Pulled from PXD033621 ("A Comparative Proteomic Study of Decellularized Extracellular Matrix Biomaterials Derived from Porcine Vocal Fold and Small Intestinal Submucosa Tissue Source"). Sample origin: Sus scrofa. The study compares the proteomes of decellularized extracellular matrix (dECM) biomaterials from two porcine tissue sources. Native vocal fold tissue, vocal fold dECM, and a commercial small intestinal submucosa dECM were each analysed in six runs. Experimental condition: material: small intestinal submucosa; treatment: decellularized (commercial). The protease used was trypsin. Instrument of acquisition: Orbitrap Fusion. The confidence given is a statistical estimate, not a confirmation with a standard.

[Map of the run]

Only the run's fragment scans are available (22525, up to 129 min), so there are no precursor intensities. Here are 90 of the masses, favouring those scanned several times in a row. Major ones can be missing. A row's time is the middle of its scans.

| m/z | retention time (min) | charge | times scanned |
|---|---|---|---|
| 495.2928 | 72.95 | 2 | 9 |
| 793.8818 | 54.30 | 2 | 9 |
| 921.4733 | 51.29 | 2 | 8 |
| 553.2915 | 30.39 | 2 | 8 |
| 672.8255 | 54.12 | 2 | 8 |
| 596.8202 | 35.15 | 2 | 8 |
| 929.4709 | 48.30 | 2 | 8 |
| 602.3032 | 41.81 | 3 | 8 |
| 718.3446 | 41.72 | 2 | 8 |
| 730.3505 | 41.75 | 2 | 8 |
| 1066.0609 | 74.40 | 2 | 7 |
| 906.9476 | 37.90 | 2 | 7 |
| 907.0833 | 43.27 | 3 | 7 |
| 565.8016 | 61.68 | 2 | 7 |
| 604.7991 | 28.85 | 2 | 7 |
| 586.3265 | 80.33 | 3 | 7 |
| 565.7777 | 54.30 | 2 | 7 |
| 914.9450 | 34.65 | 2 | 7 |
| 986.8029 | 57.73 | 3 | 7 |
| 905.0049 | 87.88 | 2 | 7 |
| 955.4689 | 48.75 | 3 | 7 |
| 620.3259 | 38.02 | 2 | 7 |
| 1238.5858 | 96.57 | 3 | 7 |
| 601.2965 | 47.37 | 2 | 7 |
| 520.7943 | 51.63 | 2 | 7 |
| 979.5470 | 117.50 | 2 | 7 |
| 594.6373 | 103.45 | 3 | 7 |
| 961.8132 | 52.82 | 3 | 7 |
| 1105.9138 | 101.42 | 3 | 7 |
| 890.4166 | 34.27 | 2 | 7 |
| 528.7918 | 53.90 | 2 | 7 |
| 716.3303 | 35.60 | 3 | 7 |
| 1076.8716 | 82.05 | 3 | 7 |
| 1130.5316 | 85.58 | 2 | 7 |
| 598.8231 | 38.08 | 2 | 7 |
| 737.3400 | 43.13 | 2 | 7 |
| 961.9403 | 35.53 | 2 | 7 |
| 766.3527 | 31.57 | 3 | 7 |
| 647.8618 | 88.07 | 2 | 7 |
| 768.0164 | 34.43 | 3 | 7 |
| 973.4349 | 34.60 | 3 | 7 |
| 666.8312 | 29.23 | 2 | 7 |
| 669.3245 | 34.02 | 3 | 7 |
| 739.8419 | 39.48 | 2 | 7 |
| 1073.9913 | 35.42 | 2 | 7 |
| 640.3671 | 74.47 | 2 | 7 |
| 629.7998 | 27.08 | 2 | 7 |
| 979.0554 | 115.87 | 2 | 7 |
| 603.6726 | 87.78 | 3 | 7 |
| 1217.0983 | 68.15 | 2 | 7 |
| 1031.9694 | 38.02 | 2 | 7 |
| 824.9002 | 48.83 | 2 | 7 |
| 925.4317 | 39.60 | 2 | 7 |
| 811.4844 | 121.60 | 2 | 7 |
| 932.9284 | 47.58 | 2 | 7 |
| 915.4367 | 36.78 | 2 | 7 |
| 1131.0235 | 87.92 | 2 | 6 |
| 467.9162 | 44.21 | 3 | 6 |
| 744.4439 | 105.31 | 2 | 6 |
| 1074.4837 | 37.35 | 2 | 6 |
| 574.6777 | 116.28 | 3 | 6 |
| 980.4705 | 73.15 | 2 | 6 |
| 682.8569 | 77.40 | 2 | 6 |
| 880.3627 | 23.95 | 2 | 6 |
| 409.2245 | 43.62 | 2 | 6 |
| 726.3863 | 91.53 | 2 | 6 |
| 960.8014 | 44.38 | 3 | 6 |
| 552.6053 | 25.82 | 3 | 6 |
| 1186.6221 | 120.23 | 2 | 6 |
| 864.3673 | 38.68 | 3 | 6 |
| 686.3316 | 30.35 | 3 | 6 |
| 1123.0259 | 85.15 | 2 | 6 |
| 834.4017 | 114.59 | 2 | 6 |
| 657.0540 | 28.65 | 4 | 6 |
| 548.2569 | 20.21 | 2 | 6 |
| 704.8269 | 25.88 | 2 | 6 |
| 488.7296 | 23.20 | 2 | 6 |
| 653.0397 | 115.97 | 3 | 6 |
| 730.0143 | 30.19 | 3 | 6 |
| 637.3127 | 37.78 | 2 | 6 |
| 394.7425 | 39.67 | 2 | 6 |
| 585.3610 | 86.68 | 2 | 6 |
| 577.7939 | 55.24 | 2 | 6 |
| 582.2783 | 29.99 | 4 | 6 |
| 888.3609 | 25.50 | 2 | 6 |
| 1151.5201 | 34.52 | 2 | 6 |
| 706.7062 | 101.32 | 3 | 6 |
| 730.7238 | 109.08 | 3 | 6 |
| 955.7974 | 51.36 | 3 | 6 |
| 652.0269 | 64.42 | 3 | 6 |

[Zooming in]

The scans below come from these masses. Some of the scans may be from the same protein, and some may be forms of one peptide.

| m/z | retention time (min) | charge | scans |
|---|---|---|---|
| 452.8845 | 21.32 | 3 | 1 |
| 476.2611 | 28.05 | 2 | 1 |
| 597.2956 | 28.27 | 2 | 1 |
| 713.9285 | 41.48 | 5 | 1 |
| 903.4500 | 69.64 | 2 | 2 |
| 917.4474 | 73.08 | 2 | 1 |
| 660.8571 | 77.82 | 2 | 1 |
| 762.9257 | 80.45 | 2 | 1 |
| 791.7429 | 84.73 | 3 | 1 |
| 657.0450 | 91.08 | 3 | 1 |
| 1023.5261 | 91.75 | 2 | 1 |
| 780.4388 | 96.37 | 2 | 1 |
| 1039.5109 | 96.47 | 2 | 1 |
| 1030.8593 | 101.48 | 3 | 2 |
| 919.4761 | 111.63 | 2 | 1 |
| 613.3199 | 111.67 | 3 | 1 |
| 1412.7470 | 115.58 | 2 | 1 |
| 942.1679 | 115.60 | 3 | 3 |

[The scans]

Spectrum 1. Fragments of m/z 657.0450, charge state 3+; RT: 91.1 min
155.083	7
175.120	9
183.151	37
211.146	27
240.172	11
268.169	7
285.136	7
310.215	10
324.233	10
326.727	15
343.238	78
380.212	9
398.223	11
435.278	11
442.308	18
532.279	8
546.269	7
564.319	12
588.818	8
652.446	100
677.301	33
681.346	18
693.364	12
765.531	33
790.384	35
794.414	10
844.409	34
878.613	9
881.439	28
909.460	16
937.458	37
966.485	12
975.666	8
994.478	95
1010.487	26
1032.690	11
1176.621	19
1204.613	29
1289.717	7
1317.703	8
Suggested sequence: VM(+31.99)REEIFGPILPIVPVK
Chance of being right: 0.85
Close rivals: none in contention
Source protein: Aldehyde dehydrogenase family 3 member A2 (A0A8D1AWL6)
Matched peaks: 155.083 = internal GP | 183.151 = internal PI-CO | 211.146 = internal PI | 268.169 = internal GPI | 310.215 = internal PIV | 324.233 = internal PIL | 326.727 = y_6++ | 343.238 = y_3 | 442.308 = y_4 | 546.269 = b_9++ | 652.446 = y_6 | 677.301 = b_5 | 765.531 = y_7 | 790.384 = b_6 | 878.613 = y_8 | 909.460 = a_7 | 937.458 = b_7 | 966.485 = a_8 | 975.666 = y_9 | 994.478 = b_8 | 1032.690 = y_10 | 1176.621 = a_10 | 1204.613 = b_10 | 1317.703 = b_11

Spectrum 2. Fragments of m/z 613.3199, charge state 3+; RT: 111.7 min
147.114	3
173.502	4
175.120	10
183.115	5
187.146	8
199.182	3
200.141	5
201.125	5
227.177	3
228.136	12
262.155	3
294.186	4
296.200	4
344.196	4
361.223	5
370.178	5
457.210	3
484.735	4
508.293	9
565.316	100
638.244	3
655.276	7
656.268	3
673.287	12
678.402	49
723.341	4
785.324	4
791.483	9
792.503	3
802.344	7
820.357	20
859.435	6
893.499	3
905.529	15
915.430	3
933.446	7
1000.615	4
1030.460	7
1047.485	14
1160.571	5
Suggested sequence: SPNASSEFLNLIGFVSR
Chance of being right: 0.99
Close rivals: none in contention
Source protein: Biliverdin reductase A (BLVRA, A0A4X1UGZ2)
Matched peaks: 175.120 = y_1 | 199.182 = internal LI-CO | 200.141 = internal LN-CO | 227.177 = internal LI | 228.136 = internal LN | 262.155 = y_2 | 344.196 = y_3-NH3 | 361.223 = y_3 | 370.178 = b_4 | 457.210 = b_5 | 508.293 = y_4 | 565.316 = y_5 | 655.276 = b_7-H2O | 656.268 = b_7-NH3 | 673.287 = b_7 | 678.402 = y_6 | 791.483 = y_7 | 802.344 = b_8-H2O | 820.357 = b_8 | 905.529 = y_8 | 915.430 = b_9-H2O | 933.446 = b_9 | 1000.615 = y_9-H2O | 1030.460 = b_10-NH3 | 1047.485 = b_10 | 1160.571 = b_11

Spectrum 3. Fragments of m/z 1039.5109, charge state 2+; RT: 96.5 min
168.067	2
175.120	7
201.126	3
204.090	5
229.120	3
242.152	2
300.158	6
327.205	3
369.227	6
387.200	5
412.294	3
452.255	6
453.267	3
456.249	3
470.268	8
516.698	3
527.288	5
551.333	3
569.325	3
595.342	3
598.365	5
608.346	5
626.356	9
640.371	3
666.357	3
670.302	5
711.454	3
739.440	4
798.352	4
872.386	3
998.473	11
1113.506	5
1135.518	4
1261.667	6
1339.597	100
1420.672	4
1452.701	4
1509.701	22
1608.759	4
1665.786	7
Suggested sequence: EVALGVGIPEDSIFTM(+31.99)PDR
Chance of being right: 0.85
Close rivals: none in contention
Source protein: Protein AMBP (AMBP, P04366)
Matched peaks: 175.120 = y_1 | 201.126 = a_2 | 229.120 = b_2 | 242.152 = internal ALG | 300.158 = b_3 | 327.205 = internal LGVG | 387.200 = y_3 | 452.255 = b_5-H2O | 470.268 = b_5 | 598.365 = a_7 | 608.346 = b_7-H2O | 626.356 = b_7 | 670.302 = y_11++ | 739.440 = b_8 | 798.352 = y_6 | 998.473 = y_8 | 1113.506 = y_9 | 1339.597 = y_11 | 1509.701 = y_13 | 1608.759 = y_14 | 1665.786 = y_15

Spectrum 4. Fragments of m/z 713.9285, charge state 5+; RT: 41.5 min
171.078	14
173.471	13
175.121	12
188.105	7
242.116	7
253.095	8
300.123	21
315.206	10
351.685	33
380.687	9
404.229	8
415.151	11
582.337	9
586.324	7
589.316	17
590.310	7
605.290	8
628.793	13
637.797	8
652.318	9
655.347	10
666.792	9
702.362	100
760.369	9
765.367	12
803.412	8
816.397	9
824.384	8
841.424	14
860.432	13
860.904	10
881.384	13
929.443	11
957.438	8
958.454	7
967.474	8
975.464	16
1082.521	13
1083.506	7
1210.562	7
Suggested sequence: no reliable match

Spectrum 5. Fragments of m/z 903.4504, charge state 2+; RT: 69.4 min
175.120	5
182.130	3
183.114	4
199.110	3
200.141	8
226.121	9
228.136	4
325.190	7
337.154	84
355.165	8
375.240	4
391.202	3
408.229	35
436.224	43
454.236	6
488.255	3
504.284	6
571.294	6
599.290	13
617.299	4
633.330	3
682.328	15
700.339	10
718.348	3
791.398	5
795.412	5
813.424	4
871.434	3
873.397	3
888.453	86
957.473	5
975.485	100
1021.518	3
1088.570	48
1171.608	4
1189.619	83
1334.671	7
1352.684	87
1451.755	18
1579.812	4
Suggested sequence: EPQVYTLSPSAEELSR
Chance of being right: 0.99
Close rivals: none in contention
Source protein: IgG heavy chain (IGHG, L8B0R9)
Matched peaks: 175.120 = y_1 | 199.110 = a_2 | 200.141 = internal QV-CO | 226.121 = internal PQ | 228.136 = internal QV | 325.190 = internal PQV | 337.154 = b_3-H2O | 355.165 = b_3 | 375.240 = y_3 | 391.202 = internal QVY | 436.224 = b_4-H2O | 454.236 = b_4 | 488.255 = internal PQVY | 504.284 = y_4 | 599.290 = b_5-H2O | 617.299 = b_5 | 633.330 = y_5 | 700.339 = b_6-H2O | 718.348 = b_6 | 791.398 = y_7 | 813.424 = b_7-H2O | 888.453 = y_8 | 957.473 = y_9-H2O | 975.485 = y_9 | 1088.570 = y_10 | 1171.608 = y_11-H2O | 1189.619 = y_11 | 1334.671 = y_12-H2O | 1352.684 = y_12 | 1451.755 = y_13 | 1579.812 = y_14

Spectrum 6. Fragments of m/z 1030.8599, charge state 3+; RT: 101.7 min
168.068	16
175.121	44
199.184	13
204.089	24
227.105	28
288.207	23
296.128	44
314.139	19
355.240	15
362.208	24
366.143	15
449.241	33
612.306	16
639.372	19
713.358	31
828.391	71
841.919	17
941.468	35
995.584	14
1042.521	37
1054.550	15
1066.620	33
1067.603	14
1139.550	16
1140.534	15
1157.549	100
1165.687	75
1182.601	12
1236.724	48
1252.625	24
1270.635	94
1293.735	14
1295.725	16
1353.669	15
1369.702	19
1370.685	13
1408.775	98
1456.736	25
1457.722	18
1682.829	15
Suggested sequence: ILQYVLQHAVAGDPESVLDTIDTYSSQK
Chance of being right: 0.99
Close rivals: none in contention
Source protein: Catechol O-methyltransferase (A0A8D1T9I2)
Matched peaks: 199.184 = a_2 | 227.105 = internal PE | 296.128 = internal PES-H2O | 314.139 = internal PES | 355.240 = b_3 | 362.208 = y_3 | 449.241 = y_4 | 612.306 = y_5 | 713.358 = y_6 | 828.391 = y_7 | 841.919 = y_15++ | 941.468 = y_8 | 995.584 = b_8 | 1042.521 = y_9 | 1066.620 = b_9 | 1157.549 = y_10 | 1165.687 = b_10 | 1236.724 = b_11 | 1252.625 = y_11-H2O | 1270.635 = y_11 | 1293.735 = b_12 | 1369.702 = y_12 | 1408.775 = b_13 | 1456.736 = y_13 | 1682.829 = y_15

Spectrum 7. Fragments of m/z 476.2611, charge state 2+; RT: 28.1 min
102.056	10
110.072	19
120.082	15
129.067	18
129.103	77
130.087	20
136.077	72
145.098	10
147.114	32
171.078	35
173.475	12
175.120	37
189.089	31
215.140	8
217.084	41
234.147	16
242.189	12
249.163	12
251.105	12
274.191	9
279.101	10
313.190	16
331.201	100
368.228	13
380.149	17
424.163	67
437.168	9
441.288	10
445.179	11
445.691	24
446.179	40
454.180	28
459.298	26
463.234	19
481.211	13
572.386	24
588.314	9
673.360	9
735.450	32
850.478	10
Suggested sequence: TDYLKPSK
Chance of being right: 0.99
Close rivals: none in contention
Source protein: Protein NipSnap homolog 3A isoform 1 (A0A480TU09)
Matched peaks: 129.103 = y_1-H2O | 130.087 = y_1-NH3 | 136.077 = immonium Y | 147.114 = y_1 | 189.089 = a_2 | 217.084 = b_2 | 234.147 = y_2 | 242.189 = internal LK | 251.105 = internal DY-CO | 279.101 = internal DY | 313.190 = y_3-H2O | 331.201 = y_3 | 368.228 = y_6++ | 380.149 = b_3 | 441.288 = y_4-H2O | 459.298 = y_4 | 572.386 = y_5 | 735.450 = y_6 | 850.478 = y_7

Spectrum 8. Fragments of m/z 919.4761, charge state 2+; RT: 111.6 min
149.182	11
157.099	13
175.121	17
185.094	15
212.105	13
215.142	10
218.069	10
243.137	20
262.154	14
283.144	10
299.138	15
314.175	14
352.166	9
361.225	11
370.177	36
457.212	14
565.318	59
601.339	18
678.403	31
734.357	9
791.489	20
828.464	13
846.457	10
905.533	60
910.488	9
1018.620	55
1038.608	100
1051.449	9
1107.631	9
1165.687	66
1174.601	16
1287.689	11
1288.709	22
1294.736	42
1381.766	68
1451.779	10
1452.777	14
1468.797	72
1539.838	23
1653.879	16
The same neutral mass as scan 2, in a different charge state and at about the same time. Shared peaks include scan 2's b_5, y_1, y_2, y_3, y_5, y_6, y_7 and y_8.
Suggested sequence: SPNASSEFLNLIGFVSR
Chance of being right: 0.99
Close rivals: none in contention
Source protein: Biliverdin reductase A (BLVRA, A0A4X1UGZ2)
Matched peaks: 157.099 = a_2 | 175.121 = y_1 | 185.094 = b_2 | 212.105 = internal PN | 262.154 = y_2 | 283.144 = internal PNA | 299.138 = b_3 | 352.166 = b_4-H2O | 361.225 = y_3 | 370.177 = b_4 | 457.212 = b_5 | 565.318 = y_5 | 678.403 = y_6 | 791.489 = y_7 | 905.533 = y_8 | 910.488 = precursor-H2O++ | 1018.620 = y_9 | 1165.687 = y_10 | 1294.736 = y_11 | 1381.766 = y_12 | 1451.779 = y_13-NH3 | 1452.777 = y_13-NH3 iso1 | 1468.797 = y_13 | 1539.838 = y_14 | 1653.879 = y_15

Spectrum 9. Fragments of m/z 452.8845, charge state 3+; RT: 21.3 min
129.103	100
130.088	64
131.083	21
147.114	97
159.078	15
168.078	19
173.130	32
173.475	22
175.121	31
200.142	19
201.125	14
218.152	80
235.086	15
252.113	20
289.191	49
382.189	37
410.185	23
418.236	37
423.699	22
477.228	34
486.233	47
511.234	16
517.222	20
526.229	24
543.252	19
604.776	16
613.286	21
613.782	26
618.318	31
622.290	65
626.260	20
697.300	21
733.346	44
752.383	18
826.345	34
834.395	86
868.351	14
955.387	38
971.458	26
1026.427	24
Suggested sequence: ISANHTDAEEAAK
Chance of being right: 0.99
Close rivals: none in contention
Source protein: Fc gamma receptor II (Q461P7)
Matched peaks: 129.103 = y_1-H2O | 130.088 = y_1-NH3 | 131.083 = internal SA-CO | 147.114 = y_1 | 159.078 = internal SA | 173.130 = a_2 | 200.142 = y_2-H2O | 201.125 = b_2 | 218.152 = y_2 | 252.113 = internal NH | 289.191 = y_3 | 410.185 = internal SANH | 418.236 = y_4 | 477.228 = y_9-H2O++ | 486.233 = y_9++ | 526.229 = b_10-NH3++ | 543.252 = y_10++ | 613.286 = y_12-H2O++ | 613.782 = y_12-NH3++ | 618.318 = y_6 | 622.290 = y_12++ | 733.346 = y_7 | 834.395 = y_8 | 971.458 = y_9

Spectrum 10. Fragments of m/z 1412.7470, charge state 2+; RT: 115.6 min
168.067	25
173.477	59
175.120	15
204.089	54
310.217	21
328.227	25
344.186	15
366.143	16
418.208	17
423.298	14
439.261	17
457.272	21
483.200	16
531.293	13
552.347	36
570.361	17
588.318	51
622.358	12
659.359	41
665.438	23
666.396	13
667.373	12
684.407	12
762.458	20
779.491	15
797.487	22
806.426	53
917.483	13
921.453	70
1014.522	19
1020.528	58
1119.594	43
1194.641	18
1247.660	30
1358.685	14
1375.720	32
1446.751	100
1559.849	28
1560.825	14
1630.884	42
Suggested sequence: LLTIELNPDNAAIAQQVVDFAGLQDR
Chance of being right: 0.95
Close rivals: none in contention
Source protein: Catechol O-methyltransferase (A0A8D1T9I2)
Matched peaks: 175.120 = y_1 | 310.217 = b_3-H2O | 328.227 = b_3 | 344.186 = internal TIE | 418.208 = y_3 | 423.298 = b_4-H2O | 457.272 = internal LTIE | 531.293 = y_4 | 552.347 = b_5-H2O | 570.361 = b_5 | 588.318 = y_5 | 659.359 = y_6 | 665.438 = b_6-H2O | 779.491 = b_7-H2O | 797.487 = b_7 | 806.426 = y_7 | 921.453 = y_8 | 1014.522 = y_19++ | 1020.528 = y_9 | 1119.594 = y_10 | 1194.641 = b_11 | 1247.660 = y_11 | 1358.685 = y_12-NH3 | 1375.720 = y_12 | 1446.751 = y_13 | 1559.849 = y_14 | 1560.825 = b_15-NH3 | 1630.884 = y_15

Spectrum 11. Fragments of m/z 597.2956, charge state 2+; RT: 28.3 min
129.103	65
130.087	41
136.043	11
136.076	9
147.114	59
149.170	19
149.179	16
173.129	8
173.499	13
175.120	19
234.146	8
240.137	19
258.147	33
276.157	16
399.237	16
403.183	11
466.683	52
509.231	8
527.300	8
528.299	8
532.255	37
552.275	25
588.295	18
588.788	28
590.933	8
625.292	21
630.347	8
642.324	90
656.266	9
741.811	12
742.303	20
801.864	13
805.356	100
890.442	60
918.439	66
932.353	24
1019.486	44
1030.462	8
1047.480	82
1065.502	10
Suggested sequence: RIEQDM(+31.99)LEK
Chance of being right: 0.90
Close rivals: none in contention
Source protein: Nexilin (NEXN, A0A4X1UPZ9)
Matched peaks: 129.103 = y_1-H2O | 130.087 = y_1-NH3 | 147.114 = y_1 | 258.147 = y_2-H2O | 276.157 = y_2 | 399.237 = b_3 | 403.183 = b_6++ | 527.300 = b_4 | 552.275 = y_4 | 588.295 = precursor-H2O++ | 588.788 = precursor-NH3++ | 625.292 = b_5-NH3 | 642.324 = b_5 | 805.356 = b_6 | 890.442 = a_7 | 918.439 = b_7 | 1019.486 = y_8-H2O | 1030.462 = b_8-NH3 | 1047.480 = b_8

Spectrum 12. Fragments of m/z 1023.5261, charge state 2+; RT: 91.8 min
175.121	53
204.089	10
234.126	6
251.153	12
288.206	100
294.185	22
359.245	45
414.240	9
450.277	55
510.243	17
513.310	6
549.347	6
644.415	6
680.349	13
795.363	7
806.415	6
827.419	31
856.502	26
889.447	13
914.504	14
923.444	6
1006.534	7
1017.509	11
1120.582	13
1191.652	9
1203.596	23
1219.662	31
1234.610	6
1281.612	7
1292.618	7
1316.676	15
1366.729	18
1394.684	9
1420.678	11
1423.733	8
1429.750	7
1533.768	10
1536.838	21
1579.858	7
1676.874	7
Suggested sequence: ITQAVLGAHDGGVFGLC(+47.98)ALR
Chance of being right: 0.90
Close rivals: none in contention
Source protein: EMAP like 2 (EML2, A0A4X1VWI6)
Matched peaks: 175.121 = y_1 | 288.206 = y_2 | 359.245 = y_3 | 414.240 = b_4 | 510.243 = y_4 | 513.310 = b_5 | 680.349 = y_6 | 827.419 = y_7 | 1120.582 = b_12 | 1219.662 = b_13 | 1292.618 = y_12 | 1366.729 = b_14 | 1420.678 = y_14 | 1533.768 = y_15 | 1536.838 = b_16

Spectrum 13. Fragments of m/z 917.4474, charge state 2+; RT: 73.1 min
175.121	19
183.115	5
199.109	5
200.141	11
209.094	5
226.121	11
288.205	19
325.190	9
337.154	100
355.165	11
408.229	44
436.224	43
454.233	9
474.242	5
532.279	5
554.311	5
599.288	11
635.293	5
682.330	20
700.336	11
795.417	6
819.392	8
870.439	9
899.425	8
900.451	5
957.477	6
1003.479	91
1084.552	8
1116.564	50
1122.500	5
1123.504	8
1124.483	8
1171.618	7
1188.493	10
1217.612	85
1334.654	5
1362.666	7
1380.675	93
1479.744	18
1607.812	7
Against scan 5, the neutral mass is about 27.99 Da heavier. Shared peaks include scan 5's b_3, b_4 and y_1. Moved by the same mass: that scan's y_4 to 532.279, y_7 to 819.392, y_9 to 1003.479, y_10 to 1116.564, y_11 to 1217.612.
Suggested sequence: EPQVYTLSPSAEELS(+27.99)R
Chance of being right: 0.80
Close rivals: EPQVYTLSPS(+27.99)AEELSR [0.05]
The site of the modification is ambiguous.
Source protein: IgG heavy chain (IGHG, L8B0R9)
Matched peaks for the leading candidate: 175.121 = y_1 | 199.109 = a_2 | 209.094 = b_2-H2O | 226.121 = internal PQ | 325.190 = internal PQV | 337.154 = b_3-H2O | 355.165 = b_3 | 436.224 = b_4-H2O | 454.233 = b_4 | 532.279 = y_4 | 599.288 = b_5-H2O | 682.330 = y_12-NH3++ | 700.336 = b_6-H2O | 819.392 = y_7 | 899.425 = y_8-NH3 | 900.451 = b_8-H2O | 1003.479 = y_9 | 1084.552 = b_10-H2O | 1116.564 = y_10 | 1217.612 = y_11 | 1362.666 = y_12-H2O | 1380.675 = y_12 | 1479.744 = y_13 | 1607.812 = y_14

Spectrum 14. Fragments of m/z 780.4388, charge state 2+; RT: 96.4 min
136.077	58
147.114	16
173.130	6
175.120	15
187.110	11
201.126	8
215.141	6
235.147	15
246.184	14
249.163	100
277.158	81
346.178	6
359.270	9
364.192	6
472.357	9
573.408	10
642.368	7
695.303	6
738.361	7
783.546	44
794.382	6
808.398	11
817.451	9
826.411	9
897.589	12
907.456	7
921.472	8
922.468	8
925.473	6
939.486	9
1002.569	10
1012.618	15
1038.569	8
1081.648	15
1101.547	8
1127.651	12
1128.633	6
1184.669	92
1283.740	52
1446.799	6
Suggested sequence: IYVGDDNPLTLIVK
Chance of being right: 0.99
Close rivals: none in contention
Source protein: Integrin alpha-V (ITGAV, A0A8D1Z4C9)
Matched peaks: 136.077 = immonium Y | 147.114 = y_1 | 215.141 = internal LT | 246.184 = y_2 | 249.163 = a_2 | 277.158 = b_2 | 359.270 = y_3 | 472.357 = y_4 | 573.408 = y_5 | 642.368 = y_12++ | 783.546 = y_7 | 897.589 = y_8 | 1012.618 = y_9 | 1127.651 = y_10 | 1184.669 = y_11 | 1283.740 = y_12 | 1446.799 = y_13

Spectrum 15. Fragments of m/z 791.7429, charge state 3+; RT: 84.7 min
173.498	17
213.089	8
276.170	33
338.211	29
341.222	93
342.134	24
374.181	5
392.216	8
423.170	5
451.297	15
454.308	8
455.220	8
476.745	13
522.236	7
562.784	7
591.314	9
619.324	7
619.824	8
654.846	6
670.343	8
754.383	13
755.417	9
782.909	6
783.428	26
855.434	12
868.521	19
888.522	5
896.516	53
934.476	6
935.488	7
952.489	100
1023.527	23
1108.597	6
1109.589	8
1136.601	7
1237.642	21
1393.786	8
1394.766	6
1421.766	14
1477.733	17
Suggested sequence: GRPVP(+15.99)M(+15.99)LIPDELAPTYSLDTR
Chance of being right: 0.30
Close rivals: GRP(+15.99)VPM(+15.99)LIPDELAPTYSLDTR [0.30]; GRP(+15.99)VP(+15.99)MLIPDELAPTYSLDTR [0.15]
The site of the modification is ambiguous.
Source protein: EMAP like 2 (EML2, A0A4X1VWI6), if the peptide is right
Matched peaks for the leading candidate: 213.089 = internal PD | 276.170 = y_2 | 342.134 = internal PDE | 374.181 = internal P(+15.99)M(+15.99)L | 392.216 = b_7++ | 455.220 = internal IPDE | 476.745 = y_8++ | 591.314 = y_5 | 619.324 = b_11++ | 619.824 = b_11++ iso1 | 670.343 = b_6 | 754.383 = y_6 | 783.428 = b_7 | 855.434 = y_7 | 868.521 = a_8 | 896.516 = b_8 | 934.476 = y_8-H2O | 935.488 = b_17++ | 952.489 = y_8 | 1023.527 = y_9 | 1108.597 = b_10 | 1136.601 = y_10 | 1237.642 = b_11 | 1421.766 = b_13 | 1477.733 = y_13

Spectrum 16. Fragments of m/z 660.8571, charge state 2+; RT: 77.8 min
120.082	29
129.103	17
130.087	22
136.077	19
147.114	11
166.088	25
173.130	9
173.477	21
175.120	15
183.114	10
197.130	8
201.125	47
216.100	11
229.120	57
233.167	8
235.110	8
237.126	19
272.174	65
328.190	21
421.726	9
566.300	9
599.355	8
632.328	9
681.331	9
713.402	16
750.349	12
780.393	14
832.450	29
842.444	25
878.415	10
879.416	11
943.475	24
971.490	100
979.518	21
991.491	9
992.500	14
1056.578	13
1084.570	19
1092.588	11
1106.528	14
Suggested sequence: EVIFSLEEGAVK
Chance of being right: 0.90
Close rivals: none in contention
Source protein: EMAP like 2 (EML2, A0A4X1VWI6)
Matched peaks: 120.082 = immonium F | 129.103 = y_1-H2O | 130.087 = y_1-NH3 | 147.114 = y_1 | 201.125 = a_2 | 229.120 = b_2 | 632.328 = y_6 | 832.450 = y_8 | 979.518 = y_9

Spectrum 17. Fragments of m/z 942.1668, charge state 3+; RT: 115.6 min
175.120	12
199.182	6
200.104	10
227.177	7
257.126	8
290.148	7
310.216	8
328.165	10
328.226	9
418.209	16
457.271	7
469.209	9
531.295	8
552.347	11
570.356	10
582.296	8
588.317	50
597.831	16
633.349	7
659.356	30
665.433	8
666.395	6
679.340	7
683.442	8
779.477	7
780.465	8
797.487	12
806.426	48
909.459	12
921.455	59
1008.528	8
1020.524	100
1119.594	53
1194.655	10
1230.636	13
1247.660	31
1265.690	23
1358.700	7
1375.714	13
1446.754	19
The same neutral mass as scan 10, in a different charge state and at about the same time. The peaks in common include scan 10's y_6, y_7, y_8, y_9, y_10, y_11, y_12 and y_13.
Suggested sequence: LLTIELNPDNAAIAQQVVDFAGLQDR
Chance of being right: 0.99
Close rivals: none in contention
Source protein: Catechol O-methyltransferase (A0A8D1T9I2)
Matched peaks: 175.120 = y_1 | 199.182 = a_2 | 200.104 = internal AQ | 227.177 = b_2 | 257.126 = internal QQ | 290.148 = y_2 | 310.216 = b_3-H2O | 328.165 = internal AQQ | 328.226 = b_3 | 418.209 = y_3 | 457.271 = internal LTIE | 469.209 = internal PDNAA | 531.295 = y_4 | 552.347 = b_5-H2O | 570.356 = b_5 | 582.296 = internal PDNAAI | 588.317 = y_5 | 659.356 = y_6 | 665.433 = b_6-H2O | 683.442 = b_6 | 779.477 = b_7-H2O | 780.465 = b_7-NH3 | 797.487 = b_7 | 806.426 = y_7 | 921.455 = y_8 | 1020.524 = y_9 | 1119.594 = y_10 | 1194.655 = b_11 | 1230.636 = y_11-NH3 | 1247.660 = y_11 | 1265.690 = b_12 | 1375.714 = y_12 | 1446.754 = y_13

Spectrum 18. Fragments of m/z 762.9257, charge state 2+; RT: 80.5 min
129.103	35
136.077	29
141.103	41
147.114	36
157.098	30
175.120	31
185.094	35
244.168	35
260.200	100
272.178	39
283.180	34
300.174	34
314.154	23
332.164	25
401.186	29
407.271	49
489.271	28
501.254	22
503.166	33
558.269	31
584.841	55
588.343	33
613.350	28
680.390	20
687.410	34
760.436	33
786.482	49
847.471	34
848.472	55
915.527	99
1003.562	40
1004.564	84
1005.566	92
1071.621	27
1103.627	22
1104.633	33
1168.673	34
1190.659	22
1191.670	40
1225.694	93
Suggested sequence: LWGPGVEVVVSSAPK
Chance of being right: 0.99
Close rivals: none in contention
Source protein: a variant or close relative of IgG heavy chain (IGHG, L8B0R9)
Matched peaks: 129.103 = y_1-H2O | 147.114 = y_1 | 244.168 = y_2 | 272.178 = a_2 | 300.174 = b_2 | 489.271 = y_5 | 584.841 = y_12++ | 588.343 = y_6 | 613.350 = y_13++ | 687.410 = y_7 | 786.482 = y_8 | 915.527 = y_9 | 1071.621 = y_11 | 1168.673 = y_12 | 1225.694 = y_13

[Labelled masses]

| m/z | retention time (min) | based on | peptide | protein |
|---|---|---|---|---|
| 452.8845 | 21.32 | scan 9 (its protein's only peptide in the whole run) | ISANHTDAEEAAK | Fc gamma receptor II (Q461P7) (rests on one peptide) |
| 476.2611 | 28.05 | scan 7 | TDYLKPSK | Protein NipSnap homolog 3A isoform 1 (A0A480TU09) |
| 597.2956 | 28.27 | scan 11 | RIEQDM(+31.99)LEK | NEXN |
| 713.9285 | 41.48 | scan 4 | unlabelled | - |
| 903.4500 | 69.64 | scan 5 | EPQVYTLSPSAEELSR | IGHG |
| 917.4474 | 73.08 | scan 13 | EPQVYTLSPSAEELS(+27.99)R (site uncertain) | IGHG |
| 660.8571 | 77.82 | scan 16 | EVIFSLEEGAVK | EML2 |
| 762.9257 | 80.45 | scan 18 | LWGPGVEVVVSSAPK | a variant or close relative of IGHG |
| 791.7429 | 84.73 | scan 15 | GRPVP(+15.99)M(+15.99)LIPDELAPTYSLDTR (only a guess) | EML2, if the peptide is right |
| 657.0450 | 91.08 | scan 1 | VM(+31.99)REEIFGPILPIVPVK | Aldehyde dehydrogenase family 3 member A2 (A0A8D1AWL6) |
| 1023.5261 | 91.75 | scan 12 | ITQAVLGAHDGGVFGLC(+47.98)ALR | EML2 |
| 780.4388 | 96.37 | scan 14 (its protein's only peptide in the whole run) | IYVGDDNPLTLIVK | ITGAV (rests on one peptide) |
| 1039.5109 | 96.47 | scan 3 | EVALGVGIPEDSIFTM(+31.99)PDR | AMBP |
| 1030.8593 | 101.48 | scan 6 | ILQYVLQHAVAGDPESVLDTIDTYSSQK | Catechol O-methyltransferase (A0A8D1T9I2) |
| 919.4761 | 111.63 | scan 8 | SPNASSEFLNLIGFVSR | BLVRA |
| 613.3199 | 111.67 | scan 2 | SPNASSEFLNLIGFVSR | BLVRA |
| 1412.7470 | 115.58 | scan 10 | LLTIELNPDNAAIAQQVVDFAGLQDR | Catechol O-methyltransferase (A0A8D1T9I2) |
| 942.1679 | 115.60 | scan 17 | LLTIELNPDNAAIAQQVVDFAGLQDR | Catechol O-methyltransferase (A0A8D1T9I2) |

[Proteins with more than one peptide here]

- Scans 5, 13 and 18: 2 peptides of IgG heavy chain (IGHG, L8B0R9) or of its close relatives.
- Scans 6, 10 and 17: 2 peptides of Catechol O-methyltransferase (A0A8D1T9I2). These scans cover residues 58-85 and 135-160 of its 270 residues.
- Scans 12 and 16: 2 peptides of EMAP like 2 (EML2, A0A4X1VWI6). These scans cover residues 211-222 and 485-504 of its 849 residues. Scan 15 may belong here too.